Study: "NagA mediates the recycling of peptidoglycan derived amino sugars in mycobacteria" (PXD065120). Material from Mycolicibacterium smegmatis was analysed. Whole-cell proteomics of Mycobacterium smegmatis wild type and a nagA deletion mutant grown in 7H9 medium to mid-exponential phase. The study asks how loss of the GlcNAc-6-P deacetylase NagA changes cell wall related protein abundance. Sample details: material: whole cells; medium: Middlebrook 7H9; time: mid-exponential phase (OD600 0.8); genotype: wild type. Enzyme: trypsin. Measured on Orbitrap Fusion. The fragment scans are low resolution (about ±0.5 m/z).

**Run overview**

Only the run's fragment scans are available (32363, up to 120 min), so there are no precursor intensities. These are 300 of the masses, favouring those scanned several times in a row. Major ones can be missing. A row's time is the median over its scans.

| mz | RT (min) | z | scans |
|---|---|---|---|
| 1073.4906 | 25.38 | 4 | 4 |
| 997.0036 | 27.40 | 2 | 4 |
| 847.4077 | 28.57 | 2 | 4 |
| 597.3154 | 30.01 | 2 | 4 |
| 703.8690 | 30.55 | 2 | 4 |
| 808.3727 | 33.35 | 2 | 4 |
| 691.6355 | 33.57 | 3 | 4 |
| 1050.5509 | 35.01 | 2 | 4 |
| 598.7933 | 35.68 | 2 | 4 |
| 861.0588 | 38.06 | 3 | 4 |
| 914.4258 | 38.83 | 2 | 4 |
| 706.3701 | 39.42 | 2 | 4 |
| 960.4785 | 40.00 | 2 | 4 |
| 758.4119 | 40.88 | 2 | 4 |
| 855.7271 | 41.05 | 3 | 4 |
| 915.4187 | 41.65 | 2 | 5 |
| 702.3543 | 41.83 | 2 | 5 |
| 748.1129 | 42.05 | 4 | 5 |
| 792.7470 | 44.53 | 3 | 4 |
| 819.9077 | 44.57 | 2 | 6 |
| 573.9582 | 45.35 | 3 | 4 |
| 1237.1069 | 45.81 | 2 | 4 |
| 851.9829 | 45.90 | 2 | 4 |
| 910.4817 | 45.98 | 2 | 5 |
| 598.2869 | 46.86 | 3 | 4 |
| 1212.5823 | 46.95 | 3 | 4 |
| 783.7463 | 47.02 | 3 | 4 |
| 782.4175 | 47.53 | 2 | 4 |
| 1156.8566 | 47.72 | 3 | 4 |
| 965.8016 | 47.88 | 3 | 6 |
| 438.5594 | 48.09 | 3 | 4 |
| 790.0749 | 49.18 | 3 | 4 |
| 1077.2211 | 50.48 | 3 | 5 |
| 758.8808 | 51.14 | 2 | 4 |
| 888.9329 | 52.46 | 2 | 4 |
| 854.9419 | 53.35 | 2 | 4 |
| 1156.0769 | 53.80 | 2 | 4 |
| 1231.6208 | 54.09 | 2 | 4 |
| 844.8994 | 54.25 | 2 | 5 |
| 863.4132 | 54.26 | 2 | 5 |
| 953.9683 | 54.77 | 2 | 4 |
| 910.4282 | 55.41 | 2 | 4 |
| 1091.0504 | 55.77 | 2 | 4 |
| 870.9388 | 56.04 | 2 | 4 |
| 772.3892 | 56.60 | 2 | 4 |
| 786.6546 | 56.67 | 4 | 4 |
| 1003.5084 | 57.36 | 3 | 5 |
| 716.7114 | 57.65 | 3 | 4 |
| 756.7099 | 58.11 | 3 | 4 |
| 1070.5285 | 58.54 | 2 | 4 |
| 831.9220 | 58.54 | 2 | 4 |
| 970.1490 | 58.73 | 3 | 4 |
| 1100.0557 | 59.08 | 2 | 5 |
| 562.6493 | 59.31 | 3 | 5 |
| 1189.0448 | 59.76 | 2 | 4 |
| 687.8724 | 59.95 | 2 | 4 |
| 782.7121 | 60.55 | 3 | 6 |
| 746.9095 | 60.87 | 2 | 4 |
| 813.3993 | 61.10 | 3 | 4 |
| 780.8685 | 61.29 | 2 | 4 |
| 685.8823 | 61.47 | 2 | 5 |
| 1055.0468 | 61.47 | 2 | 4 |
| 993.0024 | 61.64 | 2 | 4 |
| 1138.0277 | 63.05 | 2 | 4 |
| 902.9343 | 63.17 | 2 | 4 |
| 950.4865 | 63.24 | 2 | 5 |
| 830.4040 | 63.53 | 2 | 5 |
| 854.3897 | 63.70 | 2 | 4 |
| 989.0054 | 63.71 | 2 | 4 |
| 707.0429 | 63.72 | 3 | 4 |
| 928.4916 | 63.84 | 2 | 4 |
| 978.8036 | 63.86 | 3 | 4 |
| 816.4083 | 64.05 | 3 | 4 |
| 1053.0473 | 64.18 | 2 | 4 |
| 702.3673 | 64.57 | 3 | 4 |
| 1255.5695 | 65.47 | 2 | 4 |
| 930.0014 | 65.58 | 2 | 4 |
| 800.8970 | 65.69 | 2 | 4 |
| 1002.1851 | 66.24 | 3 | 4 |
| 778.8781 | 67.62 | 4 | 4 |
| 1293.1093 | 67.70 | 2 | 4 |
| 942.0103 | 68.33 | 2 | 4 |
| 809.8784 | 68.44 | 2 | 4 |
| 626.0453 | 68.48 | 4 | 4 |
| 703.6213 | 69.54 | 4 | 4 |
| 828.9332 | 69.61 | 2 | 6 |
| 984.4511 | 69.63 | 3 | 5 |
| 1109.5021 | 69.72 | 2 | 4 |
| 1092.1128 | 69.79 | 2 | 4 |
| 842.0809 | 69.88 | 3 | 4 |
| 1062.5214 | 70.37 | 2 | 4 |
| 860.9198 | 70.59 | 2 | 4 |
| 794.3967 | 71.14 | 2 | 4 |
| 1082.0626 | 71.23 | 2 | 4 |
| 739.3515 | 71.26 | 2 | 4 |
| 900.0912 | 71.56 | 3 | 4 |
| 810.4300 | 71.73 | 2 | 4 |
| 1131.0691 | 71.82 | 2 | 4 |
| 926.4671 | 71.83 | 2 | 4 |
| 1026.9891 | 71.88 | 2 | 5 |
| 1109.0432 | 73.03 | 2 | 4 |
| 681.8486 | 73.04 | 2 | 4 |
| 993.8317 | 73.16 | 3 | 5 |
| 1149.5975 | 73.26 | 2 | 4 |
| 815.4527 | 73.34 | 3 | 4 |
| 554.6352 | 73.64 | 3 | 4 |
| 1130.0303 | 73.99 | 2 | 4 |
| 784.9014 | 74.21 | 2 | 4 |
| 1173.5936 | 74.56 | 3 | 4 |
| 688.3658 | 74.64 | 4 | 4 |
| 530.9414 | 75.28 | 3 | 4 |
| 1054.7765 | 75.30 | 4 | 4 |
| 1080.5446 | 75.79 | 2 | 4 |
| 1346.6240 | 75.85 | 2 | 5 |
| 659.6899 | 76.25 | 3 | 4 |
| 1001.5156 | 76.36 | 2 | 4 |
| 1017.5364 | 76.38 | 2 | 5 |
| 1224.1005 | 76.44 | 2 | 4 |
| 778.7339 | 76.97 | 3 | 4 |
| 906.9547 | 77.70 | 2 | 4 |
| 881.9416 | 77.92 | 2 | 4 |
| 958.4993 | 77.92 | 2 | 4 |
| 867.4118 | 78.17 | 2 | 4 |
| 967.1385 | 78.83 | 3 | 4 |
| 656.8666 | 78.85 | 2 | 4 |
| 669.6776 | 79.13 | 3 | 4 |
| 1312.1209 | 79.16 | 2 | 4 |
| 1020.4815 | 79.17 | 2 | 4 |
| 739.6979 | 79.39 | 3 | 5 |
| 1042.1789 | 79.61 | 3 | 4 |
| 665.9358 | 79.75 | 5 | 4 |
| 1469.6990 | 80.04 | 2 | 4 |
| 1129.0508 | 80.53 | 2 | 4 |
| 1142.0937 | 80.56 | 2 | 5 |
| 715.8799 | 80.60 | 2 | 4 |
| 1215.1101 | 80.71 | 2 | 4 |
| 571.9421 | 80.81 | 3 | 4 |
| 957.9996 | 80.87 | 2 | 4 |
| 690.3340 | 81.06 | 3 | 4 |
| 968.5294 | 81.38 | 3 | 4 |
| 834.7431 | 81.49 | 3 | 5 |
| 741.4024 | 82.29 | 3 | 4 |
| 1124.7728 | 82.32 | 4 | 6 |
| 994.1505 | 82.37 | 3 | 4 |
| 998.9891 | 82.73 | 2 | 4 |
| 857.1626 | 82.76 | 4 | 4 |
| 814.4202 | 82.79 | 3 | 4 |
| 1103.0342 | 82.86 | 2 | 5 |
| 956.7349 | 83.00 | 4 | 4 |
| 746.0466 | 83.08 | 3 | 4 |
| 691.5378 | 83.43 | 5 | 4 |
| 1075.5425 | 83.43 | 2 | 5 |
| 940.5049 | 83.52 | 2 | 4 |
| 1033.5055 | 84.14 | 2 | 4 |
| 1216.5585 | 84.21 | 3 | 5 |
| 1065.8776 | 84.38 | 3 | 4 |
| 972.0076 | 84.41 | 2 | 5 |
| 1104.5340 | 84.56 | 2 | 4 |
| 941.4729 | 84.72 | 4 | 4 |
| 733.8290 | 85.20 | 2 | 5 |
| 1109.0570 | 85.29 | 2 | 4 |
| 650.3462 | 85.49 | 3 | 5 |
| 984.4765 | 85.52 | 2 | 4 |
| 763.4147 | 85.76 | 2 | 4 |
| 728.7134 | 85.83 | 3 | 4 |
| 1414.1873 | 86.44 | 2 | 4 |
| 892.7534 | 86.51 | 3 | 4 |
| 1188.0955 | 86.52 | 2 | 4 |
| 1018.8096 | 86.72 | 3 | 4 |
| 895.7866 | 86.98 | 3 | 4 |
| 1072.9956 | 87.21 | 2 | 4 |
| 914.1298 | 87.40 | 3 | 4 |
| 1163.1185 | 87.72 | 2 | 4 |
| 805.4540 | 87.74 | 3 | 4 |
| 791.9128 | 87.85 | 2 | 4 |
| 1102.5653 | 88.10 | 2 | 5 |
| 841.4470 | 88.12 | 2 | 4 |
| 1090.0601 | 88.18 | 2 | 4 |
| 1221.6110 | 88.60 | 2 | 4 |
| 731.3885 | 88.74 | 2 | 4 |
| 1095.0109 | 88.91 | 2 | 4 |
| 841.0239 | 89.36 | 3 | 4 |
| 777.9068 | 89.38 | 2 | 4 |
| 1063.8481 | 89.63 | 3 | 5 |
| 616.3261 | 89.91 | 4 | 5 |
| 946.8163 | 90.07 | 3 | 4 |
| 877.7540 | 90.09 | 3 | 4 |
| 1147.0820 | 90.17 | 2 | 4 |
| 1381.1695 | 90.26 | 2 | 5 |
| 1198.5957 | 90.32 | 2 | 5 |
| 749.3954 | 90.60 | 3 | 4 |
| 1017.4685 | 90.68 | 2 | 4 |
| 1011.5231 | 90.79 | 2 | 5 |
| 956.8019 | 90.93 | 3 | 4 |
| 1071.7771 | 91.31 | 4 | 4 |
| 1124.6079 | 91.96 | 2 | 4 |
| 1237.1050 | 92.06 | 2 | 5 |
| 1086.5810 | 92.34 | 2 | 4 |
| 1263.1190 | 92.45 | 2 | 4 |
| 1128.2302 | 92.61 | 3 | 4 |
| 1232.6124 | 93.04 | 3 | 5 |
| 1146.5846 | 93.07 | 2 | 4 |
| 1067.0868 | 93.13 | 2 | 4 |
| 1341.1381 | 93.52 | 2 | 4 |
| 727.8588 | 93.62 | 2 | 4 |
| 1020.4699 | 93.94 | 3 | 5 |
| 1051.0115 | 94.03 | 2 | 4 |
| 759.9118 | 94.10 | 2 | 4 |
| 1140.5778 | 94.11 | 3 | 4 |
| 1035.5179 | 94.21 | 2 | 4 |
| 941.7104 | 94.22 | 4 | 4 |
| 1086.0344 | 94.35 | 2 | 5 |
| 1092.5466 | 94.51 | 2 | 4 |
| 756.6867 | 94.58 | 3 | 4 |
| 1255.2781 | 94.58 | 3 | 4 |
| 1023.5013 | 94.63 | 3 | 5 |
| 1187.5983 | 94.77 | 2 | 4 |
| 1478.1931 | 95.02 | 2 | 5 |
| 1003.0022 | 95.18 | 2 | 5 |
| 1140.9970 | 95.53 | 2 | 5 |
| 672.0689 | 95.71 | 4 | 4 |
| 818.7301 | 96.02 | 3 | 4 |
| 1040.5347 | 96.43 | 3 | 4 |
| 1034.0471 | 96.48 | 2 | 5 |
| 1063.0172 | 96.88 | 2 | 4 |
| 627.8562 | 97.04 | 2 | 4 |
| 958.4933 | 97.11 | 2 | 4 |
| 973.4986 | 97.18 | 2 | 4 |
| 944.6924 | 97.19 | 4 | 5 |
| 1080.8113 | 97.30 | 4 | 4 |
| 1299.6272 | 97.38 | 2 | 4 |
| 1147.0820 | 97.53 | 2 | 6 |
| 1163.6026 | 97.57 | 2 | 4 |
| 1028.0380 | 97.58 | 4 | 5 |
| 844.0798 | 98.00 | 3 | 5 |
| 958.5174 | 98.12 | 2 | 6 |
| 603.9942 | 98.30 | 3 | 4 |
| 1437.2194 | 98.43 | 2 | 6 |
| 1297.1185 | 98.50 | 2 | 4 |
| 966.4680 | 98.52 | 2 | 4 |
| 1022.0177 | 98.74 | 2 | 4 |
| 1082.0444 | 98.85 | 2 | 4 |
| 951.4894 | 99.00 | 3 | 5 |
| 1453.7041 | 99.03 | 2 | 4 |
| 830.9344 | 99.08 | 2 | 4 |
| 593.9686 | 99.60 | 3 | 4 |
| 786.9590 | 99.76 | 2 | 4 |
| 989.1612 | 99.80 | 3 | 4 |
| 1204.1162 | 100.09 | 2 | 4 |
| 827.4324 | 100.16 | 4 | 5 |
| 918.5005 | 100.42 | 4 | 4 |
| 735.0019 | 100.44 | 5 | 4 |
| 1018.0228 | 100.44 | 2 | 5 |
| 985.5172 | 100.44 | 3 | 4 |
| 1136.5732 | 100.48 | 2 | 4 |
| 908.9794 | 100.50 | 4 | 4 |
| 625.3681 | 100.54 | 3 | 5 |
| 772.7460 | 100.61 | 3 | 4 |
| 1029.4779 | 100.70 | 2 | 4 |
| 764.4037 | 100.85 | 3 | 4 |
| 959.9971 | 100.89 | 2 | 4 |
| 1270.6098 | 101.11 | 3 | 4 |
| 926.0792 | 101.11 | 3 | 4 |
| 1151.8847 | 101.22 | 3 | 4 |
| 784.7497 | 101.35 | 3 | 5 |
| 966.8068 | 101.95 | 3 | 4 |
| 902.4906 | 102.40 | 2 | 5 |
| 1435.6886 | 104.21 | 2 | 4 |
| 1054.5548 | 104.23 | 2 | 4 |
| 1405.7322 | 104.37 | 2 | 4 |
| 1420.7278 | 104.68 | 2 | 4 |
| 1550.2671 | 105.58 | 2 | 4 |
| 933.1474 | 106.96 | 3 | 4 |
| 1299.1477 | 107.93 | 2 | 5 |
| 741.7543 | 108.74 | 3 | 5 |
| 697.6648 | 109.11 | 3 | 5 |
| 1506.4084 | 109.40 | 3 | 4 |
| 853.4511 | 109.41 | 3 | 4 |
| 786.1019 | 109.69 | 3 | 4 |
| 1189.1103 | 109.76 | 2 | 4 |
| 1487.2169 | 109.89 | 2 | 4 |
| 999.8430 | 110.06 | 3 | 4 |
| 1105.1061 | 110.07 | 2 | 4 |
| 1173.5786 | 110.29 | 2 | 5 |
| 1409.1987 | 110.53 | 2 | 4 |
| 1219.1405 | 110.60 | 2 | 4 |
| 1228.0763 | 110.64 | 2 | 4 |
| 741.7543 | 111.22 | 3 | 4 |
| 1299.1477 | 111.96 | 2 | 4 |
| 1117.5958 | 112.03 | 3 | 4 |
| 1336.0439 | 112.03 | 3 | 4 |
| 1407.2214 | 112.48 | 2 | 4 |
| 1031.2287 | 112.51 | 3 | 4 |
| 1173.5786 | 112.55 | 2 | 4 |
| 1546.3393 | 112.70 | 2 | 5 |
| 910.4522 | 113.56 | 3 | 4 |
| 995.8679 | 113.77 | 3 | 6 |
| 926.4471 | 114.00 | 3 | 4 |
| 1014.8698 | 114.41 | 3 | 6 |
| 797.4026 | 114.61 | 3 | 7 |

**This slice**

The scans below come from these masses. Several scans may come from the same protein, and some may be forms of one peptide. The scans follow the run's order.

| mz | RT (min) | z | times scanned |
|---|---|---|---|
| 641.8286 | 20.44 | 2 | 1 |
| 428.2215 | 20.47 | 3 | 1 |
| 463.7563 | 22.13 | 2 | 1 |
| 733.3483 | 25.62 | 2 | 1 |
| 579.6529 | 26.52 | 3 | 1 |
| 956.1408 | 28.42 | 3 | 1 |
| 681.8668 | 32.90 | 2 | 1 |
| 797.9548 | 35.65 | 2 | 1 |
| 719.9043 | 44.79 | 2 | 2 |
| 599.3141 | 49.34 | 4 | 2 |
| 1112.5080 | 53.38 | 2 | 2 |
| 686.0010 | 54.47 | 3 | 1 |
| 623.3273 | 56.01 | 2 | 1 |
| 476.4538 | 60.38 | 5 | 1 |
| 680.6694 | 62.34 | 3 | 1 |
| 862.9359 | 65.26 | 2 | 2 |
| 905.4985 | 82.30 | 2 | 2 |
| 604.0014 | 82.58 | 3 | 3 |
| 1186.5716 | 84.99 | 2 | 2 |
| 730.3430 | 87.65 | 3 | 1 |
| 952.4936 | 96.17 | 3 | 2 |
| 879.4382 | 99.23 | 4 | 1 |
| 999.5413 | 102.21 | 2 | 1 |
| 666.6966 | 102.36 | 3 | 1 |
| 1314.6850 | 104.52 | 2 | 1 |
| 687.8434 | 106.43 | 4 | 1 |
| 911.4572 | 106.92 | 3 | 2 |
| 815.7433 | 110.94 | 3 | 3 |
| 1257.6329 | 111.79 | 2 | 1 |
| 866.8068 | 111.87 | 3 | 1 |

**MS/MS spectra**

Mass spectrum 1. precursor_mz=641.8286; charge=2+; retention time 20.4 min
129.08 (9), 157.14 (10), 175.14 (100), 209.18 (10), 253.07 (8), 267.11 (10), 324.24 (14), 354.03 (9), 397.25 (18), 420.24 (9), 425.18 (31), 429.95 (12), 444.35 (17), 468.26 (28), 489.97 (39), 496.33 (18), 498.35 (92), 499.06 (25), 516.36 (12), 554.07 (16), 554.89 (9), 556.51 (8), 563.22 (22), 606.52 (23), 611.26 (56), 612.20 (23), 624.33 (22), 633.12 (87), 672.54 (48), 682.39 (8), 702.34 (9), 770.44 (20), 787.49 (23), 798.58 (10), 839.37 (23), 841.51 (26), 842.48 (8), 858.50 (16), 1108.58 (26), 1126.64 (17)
Peak assignments: 175.14 y1; 444.35 y3; 672.54 y5; 787.49 y6; 858.50 y7; 429.95 y7(2+); 498.35 y8(2+); 606.52 y10(2+); 425.18 b4; 496.33 b5; 611.26 b6; 839.37 b8; 420.24 b8(2+); 1108.58 b10; 157.14 y1-H2O; 770.44 y6-NH3; 841.51 y7-NH3; 397.25 a4; 468.26 a5; 682.39 a7; 633.12 parent-H2O(2+); 612.20 b6 isotope; 842.48 y7-NH3 isotope
Proposed peptides: {"ASEHADVEIRR": "99%"}

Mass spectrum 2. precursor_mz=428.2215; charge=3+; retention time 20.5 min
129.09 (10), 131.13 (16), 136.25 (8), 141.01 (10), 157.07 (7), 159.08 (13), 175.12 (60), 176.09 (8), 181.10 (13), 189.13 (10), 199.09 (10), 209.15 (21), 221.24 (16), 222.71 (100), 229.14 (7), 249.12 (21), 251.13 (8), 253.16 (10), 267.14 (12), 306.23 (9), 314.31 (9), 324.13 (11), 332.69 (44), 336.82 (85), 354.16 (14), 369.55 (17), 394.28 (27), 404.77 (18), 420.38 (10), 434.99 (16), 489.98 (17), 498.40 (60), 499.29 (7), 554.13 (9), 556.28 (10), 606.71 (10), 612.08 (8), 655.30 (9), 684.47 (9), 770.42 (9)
Same neutral mass as scan 1, at another charge and at about the same time. The peaks in common include that scan's b8(2+), y1, y8(2+) and y10(2+).
Peak assignments: 175.12 y1; 222.71 y3(2+); 336.82 y5(2+); 394.28 y6(2+); 498.40 y8(2+); 332.69 y8(3+); 606.71 y10(2+); 404.77 y10(3+); 159.08 b2; 306.23 b6(2+); 420.38 b8(2+); 157.07 y1-H2O; 556.28 y4-NH3; 141.01 b2-H2O; 131.13 a2
Proposed peptides: {"ASEHADVEIRR": "99%"}

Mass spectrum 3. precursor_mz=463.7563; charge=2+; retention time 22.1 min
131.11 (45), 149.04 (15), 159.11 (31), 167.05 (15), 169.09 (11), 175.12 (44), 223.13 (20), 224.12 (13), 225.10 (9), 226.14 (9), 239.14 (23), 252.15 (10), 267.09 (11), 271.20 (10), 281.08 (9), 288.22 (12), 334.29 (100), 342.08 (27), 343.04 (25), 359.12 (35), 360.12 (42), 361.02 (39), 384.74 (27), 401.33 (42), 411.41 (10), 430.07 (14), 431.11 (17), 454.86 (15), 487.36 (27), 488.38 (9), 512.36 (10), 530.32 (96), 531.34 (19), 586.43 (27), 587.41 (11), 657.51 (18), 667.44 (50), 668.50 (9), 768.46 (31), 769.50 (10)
Peak assignments: 175.12 y1; 288.22 y2; 401.33 y3; 530.32 y4; 667.44 y5; 334.29 y5(2+); 768.46 y6; 384.74 y6(2+); 159.11 b2; 271.20 y2-NH3; 512.36 y4-H2O; 131.11 a2; 454.86 parent-H2O(2+); 531.34 y4 isotope; 668.50 y5 isotope; 769.50 y6 isotope
Proposed peptides: {"SATHELIR": "99%"}

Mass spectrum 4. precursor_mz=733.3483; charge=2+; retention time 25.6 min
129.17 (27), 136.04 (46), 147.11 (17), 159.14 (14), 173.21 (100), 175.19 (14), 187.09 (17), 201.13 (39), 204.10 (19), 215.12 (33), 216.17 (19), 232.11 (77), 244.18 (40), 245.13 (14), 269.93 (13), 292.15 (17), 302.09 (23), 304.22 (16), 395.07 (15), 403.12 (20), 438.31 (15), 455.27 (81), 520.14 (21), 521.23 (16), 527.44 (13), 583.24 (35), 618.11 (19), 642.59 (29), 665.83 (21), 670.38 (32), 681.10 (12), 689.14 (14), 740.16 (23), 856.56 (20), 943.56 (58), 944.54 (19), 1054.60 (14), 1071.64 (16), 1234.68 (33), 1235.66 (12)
Peak assignments: 147.11 y1; 244.18 y2; 455.27 y4; 583.24 y5; 670.38 y6; 856.56 y7; 943.56 y8; 1071.64 y9; 1234.68 y10; 618.11 y10(2+); 232.11 b2; 395.07 b3; 129.17 y1-H2O; 438.31 y4-NH3; 1054.60 y9-NH3; 527.44 y9-H2O(2+); 204.10 a2; 136.04 imm(Y); 159.14 imm(W); 944.54 y8 isotope; 1235.66 y10 isotope
Proposed peptides: {"AC[+57.0215]YQSWSKPNPK": "99%"}

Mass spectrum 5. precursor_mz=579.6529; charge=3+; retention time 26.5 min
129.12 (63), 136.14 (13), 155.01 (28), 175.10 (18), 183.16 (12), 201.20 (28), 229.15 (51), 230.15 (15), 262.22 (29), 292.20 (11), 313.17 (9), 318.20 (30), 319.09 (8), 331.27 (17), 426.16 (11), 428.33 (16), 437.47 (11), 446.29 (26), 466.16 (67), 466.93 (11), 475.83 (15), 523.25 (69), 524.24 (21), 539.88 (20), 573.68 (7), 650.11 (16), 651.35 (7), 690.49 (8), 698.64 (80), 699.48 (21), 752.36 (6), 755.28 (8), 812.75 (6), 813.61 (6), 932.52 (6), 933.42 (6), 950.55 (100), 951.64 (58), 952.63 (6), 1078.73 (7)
Peak assignments: 175.10 y1; 426.16 y3; 523.25 y4; 262.22 y4(2+); 752.36 y6; 950.55 y8; 475.83 y8(2+); 1078.73 y9; 539.88 y9(2+); 650.11 y11(2+); 698.64 y12(2+); 466.16 y12(3+); 755.28 y13(2+); 812.75 y14(2+); 229.15 b2; 932.52 y8-H2O; 201.20 a2; 573.68 parent-H2O(3+); 136.14 imm(Y); 524.24 y4 isotope; 951.64 y8 isotope
Proposed peptides: {"IDLPGYKPTTKPHNR": "99%"}

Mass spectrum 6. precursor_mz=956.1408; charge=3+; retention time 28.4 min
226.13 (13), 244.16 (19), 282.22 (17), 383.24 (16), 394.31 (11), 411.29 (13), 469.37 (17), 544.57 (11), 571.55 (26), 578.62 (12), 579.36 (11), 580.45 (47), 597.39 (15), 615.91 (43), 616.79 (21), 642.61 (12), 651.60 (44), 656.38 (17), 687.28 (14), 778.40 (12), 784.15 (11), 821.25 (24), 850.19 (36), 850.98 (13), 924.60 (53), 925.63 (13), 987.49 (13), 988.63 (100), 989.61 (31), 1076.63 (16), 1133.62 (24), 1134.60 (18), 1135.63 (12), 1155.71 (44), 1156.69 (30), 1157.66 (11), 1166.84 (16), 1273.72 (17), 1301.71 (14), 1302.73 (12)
Peak assignments: 244.16 y2; 469.37 y4; 597.39 y5; 987.49 y9; 1155.71 y11; 578.62 y11(2+); 656.38 b6; 580.45 b11(2+); 615.91 b12(2+); 1301.71 b13; 651.60 b13(2+); 821.25 b17(2+); 579.36 y5-H2O; 1273.72 a13; 226.13 y2-H2O or y4-H2O(2+); 571.55 b18(3+) or b11-H2O(2+); 642.61 y13(2+) or b13-H2O(2+); 1156.69 y11 isotope; 1302.73 b13 isotope
Proposed peptides: {"[+42.0106]-SAPTTRPPHTAAAPANGAPASTSDQPQPK": "90%"}

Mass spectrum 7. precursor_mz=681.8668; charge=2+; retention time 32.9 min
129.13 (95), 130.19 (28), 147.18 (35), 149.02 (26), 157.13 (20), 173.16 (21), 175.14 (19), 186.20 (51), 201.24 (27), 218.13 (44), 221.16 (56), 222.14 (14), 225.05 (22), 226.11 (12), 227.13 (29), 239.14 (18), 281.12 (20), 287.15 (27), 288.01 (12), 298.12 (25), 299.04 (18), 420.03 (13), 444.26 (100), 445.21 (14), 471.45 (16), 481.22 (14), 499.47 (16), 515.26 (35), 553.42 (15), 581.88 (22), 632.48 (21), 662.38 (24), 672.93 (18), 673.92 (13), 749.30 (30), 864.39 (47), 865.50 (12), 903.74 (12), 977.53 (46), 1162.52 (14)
Peak assignments: 147.18 y1; 218.13 y2; 444.26 y4; 515.26 y5; 662.38 y6; 749.30 y7; 864.39 y8; 977.53 y9; 553.42 y10(2+); 1162.52 y11; 581.88 y11(2+); 632.48 y12(2+); 201.24 b2; 499.47 b5; 129.13 y1-H2O; 173.16 a2; 672.93 parent-H2O(2+); 445.21 y4 isotope; 865.50 y8 isotope
Proposed peptides: {"VTGKLDSFAPEAK": "99%"}

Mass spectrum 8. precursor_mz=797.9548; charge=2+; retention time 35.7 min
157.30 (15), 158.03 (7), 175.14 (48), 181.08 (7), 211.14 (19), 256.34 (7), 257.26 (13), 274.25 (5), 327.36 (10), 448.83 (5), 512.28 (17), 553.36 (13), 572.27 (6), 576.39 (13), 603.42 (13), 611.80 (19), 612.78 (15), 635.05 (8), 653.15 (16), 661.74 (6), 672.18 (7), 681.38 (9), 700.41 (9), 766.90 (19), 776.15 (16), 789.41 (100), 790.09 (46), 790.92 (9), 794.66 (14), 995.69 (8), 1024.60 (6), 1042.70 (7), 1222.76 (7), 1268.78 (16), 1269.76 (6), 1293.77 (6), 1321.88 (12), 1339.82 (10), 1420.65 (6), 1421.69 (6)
Peak assignments: 175.14 y1; 274.25 y2; 572.27 y5; 700.41 y7; 1042.70 y10; 1268.78 y12; 635.05 y12(2+); 1339.82 y13; 327.36 b3; 553.36 b5; 681.38 b6; 794.66 b7; 512.28 b10(2+); 576.39 b11(2+); 1222.76 b12; 1321.88 b13; 157.30 y1-H2O; 158.03 y1-NH3; 257.26 y2-NH3; 1024.60 y10-H2O; 1421.69 y14-NH3; 995.69 a10; 1293.77 a13; 789.41 parent-H2O(2+); 1269.76 y12 isotope
Proposed peptides: {"RVAPEQLTGAQAVVR": "99%"}

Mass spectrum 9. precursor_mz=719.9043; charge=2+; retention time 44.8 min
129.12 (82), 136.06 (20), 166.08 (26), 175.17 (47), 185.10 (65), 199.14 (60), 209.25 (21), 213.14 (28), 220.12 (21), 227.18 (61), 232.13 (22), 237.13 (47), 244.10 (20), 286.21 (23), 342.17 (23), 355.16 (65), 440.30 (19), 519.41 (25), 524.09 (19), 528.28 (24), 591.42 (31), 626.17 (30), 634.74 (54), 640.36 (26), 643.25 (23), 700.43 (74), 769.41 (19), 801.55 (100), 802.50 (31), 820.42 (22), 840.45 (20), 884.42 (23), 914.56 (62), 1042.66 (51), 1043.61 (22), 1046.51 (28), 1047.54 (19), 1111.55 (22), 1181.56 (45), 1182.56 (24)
Against scan 8, the neutral mass is about 156.10 Da lighter. Recurring here: scan 8's y1, y7, y10 and y12(2+).
Peak assignments: 175.17 y1; 700.43 y7; 801.55 y8; 914.56 y9; 1042.66 y10; 634.74 y12(2+); 802.50 y8 isotope; 1043.61 y10 isotope
Proposed peptides: {"VAPEQLTGAQAVVR": "99%"}

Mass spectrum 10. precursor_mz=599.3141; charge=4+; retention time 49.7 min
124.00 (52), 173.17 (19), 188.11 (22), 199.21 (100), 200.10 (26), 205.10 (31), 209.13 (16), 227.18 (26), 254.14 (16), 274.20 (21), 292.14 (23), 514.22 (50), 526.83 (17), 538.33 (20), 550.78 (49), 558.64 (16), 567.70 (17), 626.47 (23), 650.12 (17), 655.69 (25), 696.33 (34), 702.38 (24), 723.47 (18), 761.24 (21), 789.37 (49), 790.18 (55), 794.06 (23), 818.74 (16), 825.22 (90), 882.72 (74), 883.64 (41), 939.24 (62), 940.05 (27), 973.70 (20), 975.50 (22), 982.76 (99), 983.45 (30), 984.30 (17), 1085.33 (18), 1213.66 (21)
Peak assignments: 975.50 y9; 1213.66 y11; 789.37 y15(2+); 526.83 y15(3+); 825.22 y16(2+); 550.78 y16(3+); 882.72 y17(2+); 982.76 y19(2+); 227.18 b2; 702.38 b20(3+); 274.20 y3-NH3; 973.70 y19-H2O(2+); 209.13 b2-H2O; 199.21 a2; 626.47 y18(3+) or b18(3+); 655.69 y19(3+) or y12-NH3(2+); 723.47 y21(3+) or y13-H2O(2+); 761.24 y14(2+) or y22(3+); 939.24 y18(2+) or b18(2+)
Proposed peptides: {"LLGM[+15.9949]SLDAGGHLTHGFRPNISGK": "90%"}

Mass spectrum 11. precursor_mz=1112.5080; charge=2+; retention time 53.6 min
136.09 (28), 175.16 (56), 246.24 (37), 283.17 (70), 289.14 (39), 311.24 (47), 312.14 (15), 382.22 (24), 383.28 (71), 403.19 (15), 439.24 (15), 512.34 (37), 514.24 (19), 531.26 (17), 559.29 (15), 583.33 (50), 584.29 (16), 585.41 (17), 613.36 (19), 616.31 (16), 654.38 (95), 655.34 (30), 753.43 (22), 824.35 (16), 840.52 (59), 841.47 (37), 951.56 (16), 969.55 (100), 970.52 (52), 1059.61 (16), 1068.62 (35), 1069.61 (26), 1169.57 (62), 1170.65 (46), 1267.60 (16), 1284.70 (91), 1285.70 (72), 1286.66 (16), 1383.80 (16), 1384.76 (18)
Peak assignments: 175.16 y1; 246.24 y2; 383.28 y3; 512.34 y4; 583.33 y5; 654.38 y6; 753.43 y7; 840.52 y8; 969.55 y9; 1068.62 y10; 1169.57 y11; 585.41 y11(2+); 1284.70 y12; 1383.80 y13; 311.24 b2; 382.22 b3; 439.24 b4; 1384.76 b12; 951.56 y9-H2O; 1267.60 y12-NH3; 824.35 b7-NH3; 283.17 a2; 136.09 imm(Y); 584.29 y5 isotope; 655.34 y6 isotope; 970.52 y9 isotope; 1069.61 y10 isotope; 1170.65 y11 isotope; 1285.70 y12 isotope
Proposed peptides: {"FYAGC[+57.0215]QNVDTVESVAAEHAR": "99%"}

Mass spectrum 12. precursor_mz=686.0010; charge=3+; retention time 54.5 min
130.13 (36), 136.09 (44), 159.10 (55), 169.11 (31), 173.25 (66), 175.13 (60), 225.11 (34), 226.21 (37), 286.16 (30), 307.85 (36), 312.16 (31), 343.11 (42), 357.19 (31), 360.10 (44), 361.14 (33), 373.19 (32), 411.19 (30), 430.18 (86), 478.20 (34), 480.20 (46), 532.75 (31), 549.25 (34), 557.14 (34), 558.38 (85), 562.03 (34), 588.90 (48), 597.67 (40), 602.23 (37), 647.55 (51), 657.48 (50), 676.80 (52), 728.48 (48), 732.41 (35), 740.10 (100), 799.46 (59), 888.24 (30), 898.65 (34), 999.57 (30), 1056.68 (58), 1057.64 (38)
Peak assignments: 175.13 y1; 558.38 y5; 657.48 y6; 728.48 y7; 799.46 y8; 898.65 y9; 999.57 y10; 1056.68 y11; 597.67 y12(2+); 740.10 y15(2+); 732.41 b7; 225.11 b2-H2O; 1057.64 y11 isotope
Proposed peptides: {"QNM[+15.9949]GMPGMHGTVAAVAALQR": "70%", "QNMGM[+15.9949]PGMHGTVAAVAALQR": "20%"}
Positional isomers that this scan does not fully resolve.

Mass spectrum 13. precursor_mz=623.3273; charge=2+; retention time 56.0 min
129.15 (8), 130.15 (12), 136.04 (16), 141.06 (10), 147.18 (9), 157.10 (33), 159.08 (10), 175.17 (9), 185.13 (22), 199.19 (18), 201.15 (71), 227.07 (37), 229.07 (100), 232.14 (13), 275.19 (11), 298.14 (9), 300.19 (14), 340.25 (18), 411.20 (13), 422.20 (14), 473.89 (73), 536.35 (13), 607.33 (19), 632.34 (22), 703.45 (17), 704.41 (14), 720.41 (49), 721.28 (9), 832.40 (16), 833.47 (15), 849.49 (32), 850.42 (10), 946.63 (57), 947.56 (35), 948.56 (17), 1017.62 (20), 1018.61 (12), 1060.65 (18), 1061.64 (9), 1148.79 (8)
Peak assignments: 147.18 y1; 275.19 y3; 422.20 y4; 536.35 y5; 607.33 y6; 720.41 y7; 849.49 y8; 946.63 y9; 473.89 y9(2+); 1017.62 y10; 229.07 b2; 300.19 b3; 129.15 y1-H2O; 130.15 y1-NH3; 703.45 y7-NH3; 832.40 y8-NH3; 201.15 a2; 721.28 y7 isotope; 850.42 y8 isotope; 947.56 y9 isotope; 1018.61 y10 isotope
Proposed peptides: {"VEAPELANFGAK": "99%"}

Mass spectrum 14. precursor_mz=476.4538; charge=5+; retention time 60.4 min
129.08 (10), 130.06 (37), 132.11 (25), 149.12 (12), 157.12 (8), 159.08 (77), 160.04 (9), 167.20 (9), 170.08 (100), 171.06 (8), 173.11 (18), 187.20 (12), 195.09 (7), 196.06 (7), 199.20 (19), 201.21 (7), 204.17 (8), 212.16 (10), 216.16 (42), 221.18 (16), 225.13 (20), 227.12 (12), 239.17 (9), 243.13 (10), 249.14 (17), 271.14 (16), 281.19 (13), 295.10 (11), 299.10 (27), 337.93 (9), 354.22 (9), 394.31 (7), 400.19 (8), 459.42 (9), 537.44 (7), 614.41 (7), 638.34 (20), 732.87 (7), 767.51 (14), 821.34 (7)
Peak assignments: 204.17 y2; 732.87 y13(2+); 227.12 b2; 129.08 y1-H2O; 187.20 y2-NH3; 199.20 a2
Proposed peptides: {"LLGMSLDAGGHLTHGFRPNISGK": "60%"}

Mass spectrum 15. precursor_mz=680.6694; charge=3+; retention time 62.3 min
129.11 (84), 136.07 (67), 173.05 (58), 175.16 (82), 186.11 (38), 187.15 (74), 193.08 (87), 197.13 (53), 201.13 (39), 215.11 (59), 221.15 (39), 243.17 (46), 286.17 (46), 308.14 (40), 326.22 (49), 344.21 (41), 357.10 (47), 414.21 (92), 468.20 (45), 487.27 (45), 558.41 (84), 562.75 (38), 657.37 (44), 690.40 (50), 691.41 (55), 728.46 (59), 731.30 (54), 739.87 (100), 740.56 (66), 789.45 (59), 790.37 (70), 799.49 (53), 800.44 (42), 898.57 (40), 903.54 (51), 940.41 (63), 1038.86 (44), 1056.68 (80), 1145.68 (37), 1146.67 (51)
Peak assignments: 175.16 y1; 487.27 y4; 558.41 y5; 657.37 y6; 728.46 y7; 799.49 y8; 898.57 y9; 1056.68 y11; 691.41 y14(2+); 739.87 y15(2+); 243.17 b2; 215.11 a2
Proposed peptides: {"QNMGMPGMHGTVAAVAALQR": "99%"}

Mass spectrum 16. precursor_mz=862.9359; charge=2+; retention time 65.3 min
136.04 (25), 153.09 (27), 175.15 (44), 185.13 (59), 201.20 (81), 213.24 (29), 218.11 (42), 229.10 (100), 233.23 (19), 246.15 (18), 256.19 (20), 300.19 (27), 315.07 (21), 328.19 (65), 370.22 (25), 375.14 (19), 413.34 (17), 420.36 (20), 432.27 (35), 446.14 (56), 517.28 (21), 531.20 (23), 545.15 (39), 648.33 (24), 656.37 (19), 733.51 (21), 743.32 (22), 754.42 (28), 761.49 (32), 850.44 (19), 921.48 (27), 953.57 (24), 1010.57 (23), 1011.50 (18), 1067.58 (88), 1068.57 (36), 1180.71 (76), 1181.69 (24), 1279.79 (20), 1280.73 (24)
Peak assignments: 420.36 y4; 656.37 y6; 743.32 y7; 953.57 y9; 1010.57 y10; 1067.58 y11; 1180.71 y12; 1279.79 y13; 315.07 b3; 446.14 b4; 545.15 b5; 517.28 a5; 218.11 b2 or y2; 1011.50 y10 isotope; 1068.57 y11 isotope; 1181.69 y12 isotope
Proposed peptides: {"GC[+57.0215]PMVLGGPLSHVMAAK": "99%"}

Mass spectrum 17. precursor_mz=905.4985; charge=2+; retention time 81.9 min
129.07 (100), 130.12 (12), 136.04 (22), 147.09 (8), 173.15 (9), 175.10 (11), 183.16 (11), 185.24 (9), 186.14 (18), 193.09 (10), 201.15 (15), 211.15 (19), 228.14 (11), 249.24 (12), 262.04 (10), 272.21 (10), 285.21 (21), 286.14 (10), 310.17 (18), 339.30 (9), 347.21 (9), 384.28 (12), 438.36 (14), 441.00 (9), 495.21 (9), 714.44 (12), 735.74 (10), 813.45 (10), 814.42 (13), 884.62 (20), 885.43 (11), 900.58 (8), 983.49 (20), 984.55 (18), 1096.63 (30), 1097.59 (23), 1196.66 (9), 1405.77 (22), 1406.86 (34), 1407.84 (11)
Peak assignments: 175.10 y1; 272.21 y2; 813.45 y7; 983.49 y9; 1096.63 y10; 1405.77 y13; 714.44 b6; 249.24 a2; 136.04 imm(Y); 1097.59 y10 isotope
Proposed peptides: {"EFKPLVLVAGYSAYPR": "90%"}

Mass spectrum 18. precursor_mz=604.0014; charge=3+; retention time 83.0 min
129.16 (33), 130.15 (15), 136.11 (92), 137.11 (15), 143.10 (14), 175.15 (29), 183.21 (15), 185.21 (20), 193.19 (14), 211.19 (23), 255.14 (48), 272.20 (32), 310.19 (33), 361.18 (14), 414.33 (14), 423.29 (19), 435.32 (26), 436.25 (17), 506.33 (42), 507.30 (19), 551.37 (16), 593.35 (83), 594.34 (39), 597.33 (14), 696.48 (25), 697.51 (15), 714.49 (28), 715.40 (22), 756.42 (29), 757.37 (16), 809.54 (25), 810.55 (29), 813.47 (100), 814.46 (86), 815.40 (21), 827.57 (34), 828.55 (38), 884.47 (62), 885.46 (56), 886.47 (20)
Same neutral mass as scan 17, in a different charge state. Shared peaks include that scan's b6, y1, y2 and y7.
Peak assignments: 175.15 y1; 272.20 y2; 435.32 y3; 506.33 y4; 593.35 y5; 756.42 y6; 813.47 y7; 884.47 y8; 714.49 b6; 827.57 b7; 414.33 b7(2+); 696.48 b6-H2O; 810.55 b7-NH3; 809.54 b7-H2O or b15-H2O(2+); 136.11 imm(Y); 507.30 y4 isotope; 594.34 y5 isotope; 757.37 y6 isotope
Proposed peptides: {"EFKPLVLVAGYSAYPR": "99%"}

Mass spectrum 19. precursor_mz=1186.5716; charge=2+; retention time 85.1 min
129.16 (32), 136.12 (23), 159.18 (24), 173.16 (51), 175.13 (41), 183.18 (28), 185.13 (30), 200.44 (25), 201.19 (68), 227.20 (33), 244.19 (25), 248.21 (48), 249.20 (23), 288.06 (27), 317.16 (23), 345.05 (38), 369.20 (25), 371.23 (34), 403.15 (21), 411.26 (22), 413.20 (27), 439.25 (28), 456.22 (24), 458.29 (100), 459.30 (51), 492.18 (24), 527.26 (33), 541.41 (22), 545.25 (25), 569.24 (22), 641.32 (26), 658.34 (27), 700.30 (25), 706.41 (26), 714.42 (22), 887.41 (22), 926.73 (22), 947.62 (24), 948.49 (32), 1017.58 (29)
Peak assignments: 248.21 y2; 458.29 y4; 706.41 y6; 201.19 b2; 371.23 b4; 658.34 b7; 129.16 y1-H2O; 183.18 b2-H2O; 569.24 b6-H2O; 641.32 b7-NH3; 173.16 a2
Proposed peptides: {"SLIGTDAFQEADITGM[+15.9949]TM[+15.9949]PITK": "90%"}

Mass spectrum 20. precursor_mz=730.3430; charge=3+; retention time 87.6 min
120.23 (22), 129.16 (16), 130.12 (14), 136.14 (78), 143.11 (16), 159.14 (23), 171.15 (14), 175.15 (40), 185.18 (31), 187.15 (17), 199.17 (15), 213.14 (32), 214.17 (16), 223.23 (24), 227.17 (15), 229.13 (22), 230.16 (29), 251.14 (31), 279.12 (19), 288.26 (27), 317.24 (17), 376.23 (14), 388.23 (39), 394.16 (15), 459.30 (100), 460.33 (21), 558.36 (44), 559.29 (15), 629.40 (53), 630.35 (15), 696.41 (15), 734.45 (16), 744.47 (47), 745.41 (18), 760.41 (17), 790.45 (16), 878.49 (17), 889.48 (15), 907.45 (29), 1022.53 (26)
Peak assignments: 175.15 y1; 317.24 y3; 159.14 y3(2+); 388.23 y4; 459.30 y5; 230.16 y5(2+); 558.36 y6; 629.40 y7; 744.47 y8; 1022.53 y10; 251.14 b2; 229.13 y2-NH3; 223.23 a2; 889.48 y9-H2O or b9-H2O; 907.45 y9 or b9; 120.23 imm(F); 136.14 imm(Y); 460.33 y5 isotope; 559.29 y6 isotope; 630.35 y7 isotope; 745.41 y8 isotope
Proposed peptides: {"SYGTNPETGFLDYDAVAAAAR": "99%"}

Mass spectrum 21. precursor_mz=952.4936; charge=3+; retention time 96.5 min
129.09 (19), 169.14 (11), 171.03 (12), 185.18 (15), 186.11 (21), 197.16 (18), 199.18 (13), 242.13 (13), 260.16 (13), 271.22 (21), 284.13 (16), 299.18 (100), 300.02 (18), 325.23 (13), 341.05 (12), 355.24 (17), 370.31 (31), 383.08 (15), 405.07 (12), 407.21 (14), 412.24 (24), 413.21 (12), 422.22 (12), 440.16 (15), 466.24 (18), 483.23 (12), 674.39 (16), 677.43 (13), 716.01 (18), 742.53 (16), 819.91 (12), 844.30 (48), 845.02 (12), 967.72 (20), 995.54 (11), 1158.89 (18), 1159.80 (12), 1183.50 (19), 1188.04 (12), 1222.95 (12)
Peak assignments: 260.16 y2; 407.21 y3; 677.43 y6; 967.72 y17(2+); 1158.89 y21(2+); 1222.95 y23(2+); 171.03 b2; 299.18 b3; 412.24 b4; 483.23 b5; 129.09 y1-H2O; 466.24 b5-NH3; 242.13 y2-H2O or b5(2+)
Proposed peptides: {"LGQIAGPDAVYVAGVGQHQMWAAQFIK": "90%"}

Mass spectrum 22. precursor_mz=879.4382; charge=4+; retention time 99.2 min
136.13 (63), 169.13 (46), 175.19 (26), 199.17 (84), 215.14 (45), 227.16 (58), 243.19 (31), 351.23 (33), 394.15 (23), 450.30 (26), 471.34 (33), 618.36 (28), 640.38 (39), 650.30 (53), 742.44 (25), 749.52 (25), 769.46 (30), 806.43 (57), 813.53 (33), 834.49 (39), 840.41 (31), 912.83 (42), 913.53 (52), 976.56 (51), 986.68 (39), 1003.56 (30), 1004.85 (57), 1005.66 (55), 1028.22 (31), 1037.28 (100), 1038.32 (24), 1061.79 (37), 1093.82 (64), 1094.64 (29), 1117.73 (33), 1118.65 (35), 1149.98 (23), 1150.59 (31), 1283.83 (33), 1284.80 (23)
Peak assignments: 175.19 y1; 640.38 y6; 769.46 y7; 840.41 y8; 1003.56 y9; 912.83 y16(2+); 986.68 y17(2+); 1037.28 y18(2+); 1093.82 y19(2+); 1149.98 y20(2+); 1283.83 y23(2+); 227.16 b2; 1117.73 b11; 351.23 y3-H2O; 199.17 a2; 136.13 imm(Y)
Proposed peptides: {"LIASENYASPAVLLTM[+15.9949]GTWFSDKYAEGTIGHR": "90%"}

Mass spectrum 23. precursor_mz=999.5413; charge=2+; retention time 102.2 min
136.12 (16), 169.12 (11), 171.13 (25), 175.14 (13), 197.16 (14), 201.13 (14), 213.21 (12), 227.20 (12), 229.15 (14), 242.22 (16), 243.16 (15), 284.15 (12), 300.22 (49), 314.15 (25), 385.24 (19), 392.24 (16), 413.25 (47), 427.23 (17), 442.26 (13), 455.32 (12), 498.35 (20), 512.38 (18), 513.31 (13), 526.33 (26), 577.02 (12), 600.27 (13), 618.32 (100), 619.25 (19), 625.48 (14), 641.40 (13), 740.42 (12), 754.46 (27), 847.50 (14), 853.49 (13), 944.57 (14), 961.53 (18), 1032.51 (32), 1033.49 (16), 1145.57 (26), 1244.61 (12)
Peak assignments: 392.24 y4; 618.32 y6; 847.50 y8; 961.53 y9; 1032.51 y10; 1145.57 y11; 1244.61 y12; 171.13 b2; 300.22 b3; 413.25 b4; 526.33 b5; 625.48 b6; 754.46 b7; 853.49 b8; 600.27 y6-H2O; 385.24 a4; 498.35 a5; 619.25 y6 isotope; 1033.49 y10 isotope
Proposed peptides: {"VAELIVEVLANTQPEGTSK": "99%"}

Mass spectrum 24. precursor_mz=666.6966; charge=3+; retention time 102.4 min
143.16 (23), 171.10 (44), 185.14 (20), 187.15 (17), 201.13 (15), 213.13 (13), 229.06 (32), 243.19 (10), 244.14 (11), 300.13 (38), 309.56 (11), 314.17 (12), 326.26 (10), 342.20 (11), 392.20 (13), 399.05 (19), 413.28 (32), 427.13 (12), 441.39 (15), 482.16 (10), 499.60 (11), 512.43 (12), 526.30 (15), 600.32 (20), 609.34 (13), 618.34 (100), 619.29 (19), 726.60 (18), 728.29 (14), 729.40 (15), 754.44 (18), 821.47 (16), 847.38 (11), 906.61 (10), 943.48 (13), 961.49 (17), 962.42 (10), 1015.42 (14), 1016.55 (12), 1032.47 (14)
Same neutral mass as scan 23, in a different charge state and at about the same time. The peaks in common include that scan's b4, b5, b7, y4, y6, y8, y9 and y10.
Peak assignments: 392.20 y4; 618.34 y6; 847.38 y8; 961.49 y9; 1032.47 y10; 171.10 b2; 300.13 b3; 413.28 b4; 526.30 b5; 754.44 b7; 600.32 y6-H2O; 943.48 y9-H2O; 1015.42 y10-NH3; 143.16 a2; 619.29 y6 isotope; 962.42 y9 isotope
Proposed peptides: {"VAELIVEVLANTQPEGTSK": "99%"}

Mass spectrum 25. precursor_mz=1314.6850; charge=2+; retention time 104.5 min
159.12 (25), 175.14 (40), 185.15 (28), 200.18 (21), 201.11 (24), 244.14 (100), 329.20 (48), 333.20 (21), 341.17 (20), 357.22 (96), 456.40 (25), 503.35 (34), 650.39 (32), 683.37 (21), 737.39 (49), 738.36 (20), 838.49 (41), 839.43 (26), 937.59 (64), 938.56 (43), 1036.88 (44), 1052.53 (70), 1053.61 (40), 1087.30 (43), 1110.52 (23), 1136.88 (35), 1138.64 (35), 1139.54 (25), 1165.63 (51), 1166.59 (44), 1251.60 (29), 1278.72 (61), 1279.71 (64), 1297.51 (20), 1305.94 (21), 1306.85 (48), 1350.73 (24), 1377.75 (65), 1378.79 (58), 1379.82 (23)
Peak assignments: 175.14 y1; 333.20 y3; 503.35 y5; 650.39 y6; 737.39 y7; 838.49 y8; 937.59 y9; 1052.53 y10; 1165.63 y11; 1278.72 y12; 1377.75 y13; 1036.88 y20(2+); 1087.30 y21(2+); 1136.88 y22(2+); 244.14 b3; 357.22 b4; 456.40 b5; 1138.64 b12; 1251.60 b13; 1350.73 b14; 159.12 a2; 329.20 a4; 1110.52 a12; 1305.94 parent-H2O(2+); 738.36 y7 isotope; 839.43 y8 isotope; 938.56 y9 isotope; 1053.61 y10 isotope; 1139.54 b12 isotope; 1166.59 y11 isotope; 1378.79 y13 isotope
Proposed peptides: {"DAGLVTGGTDNHIVLLDVTSFGLTGR": "99%"}

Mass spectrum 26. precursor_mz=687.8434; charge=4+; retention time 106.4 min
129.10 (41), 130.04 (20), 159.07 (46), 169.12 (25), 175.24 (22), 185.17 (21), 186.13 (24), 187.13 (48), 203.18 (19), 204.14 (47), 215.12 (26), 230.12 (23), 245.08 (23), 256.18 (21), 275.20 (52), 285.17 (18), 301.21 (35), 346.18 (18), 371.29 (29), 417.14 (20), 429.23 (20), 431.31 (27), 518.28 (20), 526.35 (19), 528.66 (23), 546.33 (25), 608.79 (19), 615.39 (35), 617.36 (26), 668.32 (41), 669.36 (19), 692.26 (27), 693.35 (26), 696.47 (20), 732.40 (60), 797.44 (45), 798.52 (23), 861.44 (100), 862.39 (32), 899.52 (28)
Peak assignments: 204.14 y2; 275.20 y3; 615.39 y7; 899.52 y9; 608.79 y12(2+); 546.33 b4; 617.36 b5; 732.40 b6; 861.44 b7; 431.31 b7(2+); 129.10 y1-H2O; 186.13 y2-H2O; 526.35 y6-H2O; 518.28 a4; 862.39 b7 isotope
Proposed peptides: {"M[+15.9949]REIADEVGATLMVDMAHFAGLVAGK": "90%"}

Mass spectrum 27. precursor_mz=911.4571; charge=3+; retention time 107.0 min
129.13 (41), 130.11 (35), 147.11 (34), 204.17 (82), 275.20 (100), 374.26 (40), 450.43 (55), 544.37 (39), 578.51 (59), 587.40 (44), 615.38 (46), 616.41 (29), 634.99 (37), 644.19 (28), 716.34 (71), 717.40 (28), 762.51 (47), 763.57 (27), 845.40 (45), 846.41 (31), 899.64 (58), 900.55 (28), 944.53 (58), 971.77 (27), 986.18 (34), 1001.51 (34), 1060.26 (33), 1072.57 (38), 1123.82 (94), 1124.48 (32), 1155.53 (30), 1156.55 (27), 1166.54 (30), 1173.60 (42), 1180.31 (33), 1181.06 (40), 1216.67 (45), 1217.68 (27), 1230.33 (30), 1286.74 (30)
Compared with scan 26, the neutral mass is about 16.00 Da lighter. The peaks in common include scan 26's y2, y3, y7 and y9. Moved by the same mass: scan 26's b6 to 716.34, b7 to 845.40.
Peak assignments: 147.11 y1; 204.17 y2; 275.20 y3; 374.26 y4; 544.37 y6; 615.38 y7; 762.51 y8; 899.64 y9; 450.43 y9(2+); 1216.67 y12; 716.34 b6; 845.40 b7; 1001.51 b9; 1072.57 b10; 1173.60 b11; 587.40 b11(2+); 1286.74 b12; 644.19 b12(2+); 986.18 b18(2+); 1123.82 b21(2+); 1180.31 b22(2+); 129.13 y1-H2O; 944.53 b8 or y19(2+); 717.40 b6 isotope; 763.57 y8 isotope; 846.41 b7 isotope; 900.55 y9 isotope; 1217.68 y12 isotope
Proposed peptides: {"MREIADEVGATLMVDMAHFAGLVAGK": "99%"}

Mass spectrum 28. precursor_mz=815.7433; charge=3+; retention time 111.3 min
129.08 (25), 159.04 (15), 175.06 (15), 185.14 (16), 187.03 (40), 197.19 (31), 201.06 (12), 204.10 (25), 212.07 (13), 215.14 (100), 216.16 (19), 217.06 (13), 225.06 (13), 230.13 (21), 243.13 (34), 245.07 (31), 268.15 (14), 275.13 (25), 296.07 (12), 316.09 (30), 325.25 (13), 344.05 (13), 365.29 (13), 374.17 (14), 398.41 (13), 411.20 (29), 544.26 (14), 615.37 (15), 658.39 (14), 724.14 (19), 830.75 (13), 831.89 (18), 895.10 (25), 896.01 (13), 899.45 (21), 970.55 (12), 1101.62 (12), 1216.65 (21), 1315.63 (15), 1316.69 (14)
Relative to scan 27, this peptide measures about 287.14 Da lighter. Recurring here: that scan's y2, y3, y4, y6, y7, y9 and y12.
Peak assignments: 204.10 y2; 275.13 y3; 374.17 y4; 544.26 y6; 615.37 y7; 899.45 y9; 970.55 y10; 1101.62 y11; 1216.65 y12; 1315.63 y13; 658.39 y13(2+); 724.14 y14(2+); 830.75 y16(2+); 895.10 y18(2+); 243.13 b2; 129.08 y1-H2O; 187.03 y2-NH3; 225.06 b2-H2O; 296.07 b3-H2O; 411.20 b4-H2O; 215.14 a2; 1316.69 y13 isotope
Proposed peptides: {"EIADEVGATLMVDMAHFAGLVAGK": "99%"}

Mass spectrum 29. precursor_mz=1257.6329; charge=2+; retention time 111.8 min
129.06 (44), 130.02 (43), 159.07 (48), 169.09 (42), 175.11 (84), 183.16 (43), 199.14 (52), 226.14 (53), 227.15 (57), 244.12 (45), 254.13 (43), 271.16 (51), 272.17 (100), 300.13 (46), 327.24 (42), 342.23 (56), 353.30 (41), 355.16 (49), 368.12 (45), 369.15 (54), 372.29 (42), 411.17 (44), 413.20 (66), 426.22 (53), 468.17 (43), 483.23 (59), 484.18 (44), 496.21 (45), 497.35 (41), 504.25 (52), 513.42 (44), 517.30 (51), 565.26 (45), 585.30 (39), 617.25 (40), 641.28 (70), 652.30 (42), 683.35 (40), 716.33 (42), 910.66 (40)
Peak assignments: 496.21 y4; 227.15 b2; 129.06 y1-H2O; 199.14 a2; 159.07 imm(W)
Proposed peptides: {"LIASENYASPAVLLTMGTWFSDK": "60%"}

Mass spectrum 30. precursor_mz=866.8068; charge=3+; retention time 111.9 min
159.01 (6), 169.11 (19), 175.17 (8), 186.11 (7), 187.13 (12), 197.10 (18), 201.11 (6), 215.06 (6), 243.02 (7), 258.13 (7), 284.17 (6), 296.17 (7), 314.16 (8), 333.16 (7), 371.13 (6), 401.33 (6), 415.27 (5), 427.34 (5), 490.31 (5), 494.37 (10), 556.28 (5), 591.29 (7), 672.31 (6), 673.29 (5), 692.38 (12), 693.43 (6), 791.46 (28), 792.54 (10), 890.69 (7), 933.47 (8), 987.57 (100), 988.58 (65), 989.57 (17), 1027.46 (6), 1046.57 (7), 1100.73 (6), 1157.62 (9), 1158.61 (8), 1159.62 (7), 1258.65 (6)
Peak assignments: 175.17 y1; 490.31 y4; 591.29 y5; 296.17 y5(2+); 692.38 y6; 791.46 y7; 987.57 y9; 494.37 y9(2+); 1100.73 y10; 1157.62 y11; 1258.65 y12; 187.13 b2; 258.13 b3; 672.31 b7; 1027.46 b10; 169.11 b2-H2O; 159.01 a2; 693.43 y6 isotope; 792.54 y7 isotope; 988.58 y9 isotope; 1158.61 y11 isotope
Proposed peptides: {"GEATAELLELAELTGIPVVTTLMAR": "99%"}

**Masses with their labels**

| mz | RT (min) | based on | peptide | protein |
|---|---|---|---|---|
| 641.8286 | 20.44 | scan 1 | ASEHADVEIRR | thyX |
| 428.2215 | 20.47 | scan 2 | ASEHADVEIRR | thyX |
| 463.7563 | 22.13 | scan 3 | SATHELIR | thyX |
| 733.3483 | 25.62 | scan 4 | AC[+57.0215]YQSWSKPNPK | thyX |
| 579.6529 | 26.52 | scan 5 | IDLPGYKPTTKPHNR | ilvB |
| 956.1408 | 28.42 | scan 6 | [+42.0106]-SAPTTRPPHTAAAPANGAPASTSDQPQPK | ilvB |
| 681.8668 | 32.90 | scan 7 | VTGKLDSFAPEAK | ilvB |
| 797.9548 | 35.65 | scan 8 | RVAPEQLTGAQAVVR | ilvB |
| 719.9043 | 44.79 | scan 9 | VAPEQLTGAQAVVR | ilvB |
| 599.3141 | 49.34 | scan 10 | LLGM[+15.9949]SLDAGGHLTHGFRPNISGK | glyA |
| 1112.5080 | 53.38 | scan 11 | FYAGC[+57.0215]QNVDTVESVAAEHAR | glyA |
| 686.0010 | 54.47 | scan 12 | QNM[+15.9949]GMPGMHGTVAAVAALQR (site uncertain) | ilvB |
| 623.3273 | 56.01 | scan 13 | VEAPELANFGAK | glyA |
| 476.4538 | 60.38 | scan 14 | LLGMSLDAGGHLTHGFRPNISGK (uncertain) | glyA, if the peptide is right |
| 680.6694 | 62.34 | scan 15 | QNMGMPGMHGTVAAVAALQR | ilvB |
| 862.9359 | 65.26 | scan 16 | GC[+57.0215]PMVLGGPLSHVMAAK | glyA |
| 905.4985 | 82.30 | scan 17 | EFKPLVLVAGYSAYPR | glyA |
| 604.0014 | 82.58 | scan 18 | EFKPLVLVAGYSAYPR | glyA |
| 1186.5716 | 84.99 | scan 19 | SLIGTDAFQEADITGM[+15.9949]TM[+15.9949]PITK | ilvB |
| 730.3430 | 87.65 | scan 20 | SYGTNPETGFLDYDAVAAAAR | glyA |
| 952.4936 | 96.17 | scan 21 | LGQIAGPDAVYVAGVGQHQMWAAQFIK | ilvB |
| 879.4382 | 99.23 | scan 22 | LIASENYASPAVLLTM[+15.9949]GTWFSDKYAEGTIGHR | glyA |
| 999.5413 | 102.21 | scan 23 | VAELIVEVLANTQPEGTSK | glyA |
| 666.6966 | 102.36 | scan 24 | VAELIVEVLANTQPEGTSK | glyA |
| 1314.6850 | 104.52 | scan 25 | DAGLVTGGTDNHIVLLDVTSFGLTGR | glyA |
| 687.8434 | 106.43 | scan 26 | M[+15.9949]REIADEVGATLMVDMAHFAGLVAGK | glyA |
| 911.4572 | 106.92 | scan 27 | MREIADEVGATLMVDMAHFAGLVAGK | glyA |
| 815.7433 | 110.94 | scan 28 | EIADEVGATLMVDMAHFAGLVAGK | glyA |
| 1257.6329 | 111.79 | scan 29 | LIASENYASPAVLLTMGTWFSDK (uncertain) | glyA, if the peptide is right |
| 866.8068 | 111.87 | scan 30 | GEATAELLELAELTGIPVVTTLMAR | ilvB |

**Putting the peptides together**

- Scans 1, 2, 3 and 4: 3 peptides of Flavin-dependent thymidylate synthase (thyX, A0QVT0). These scans cover residues 42-53, 88-95 and 200-210 of its 250 residues.
- Scans 5, 6, 7, 8, 9, 12, 15, 19, 21 and 30: 9 peptides of Acetolactate synthase (ilvB, I7FZV4). These scans cover residues 2-45, 139-160, 211-225, 251-275, 284-303, 318-330 and 413-439 of its 618 residues.
- Scans 10, 11, 13, 16, 17, 18, 20, 22, 23, 24, 25, 26, 27 and 28: 11 peptides of Serine hydroxymethyltransferase (glyA, A0R2V7). These scans cover residues 59-110, 141-152, 174-196, 202-238, 245-270, 314-330, 364-389 and 440-458 of its 490 residues. Scans 14 and 29 may belong here too.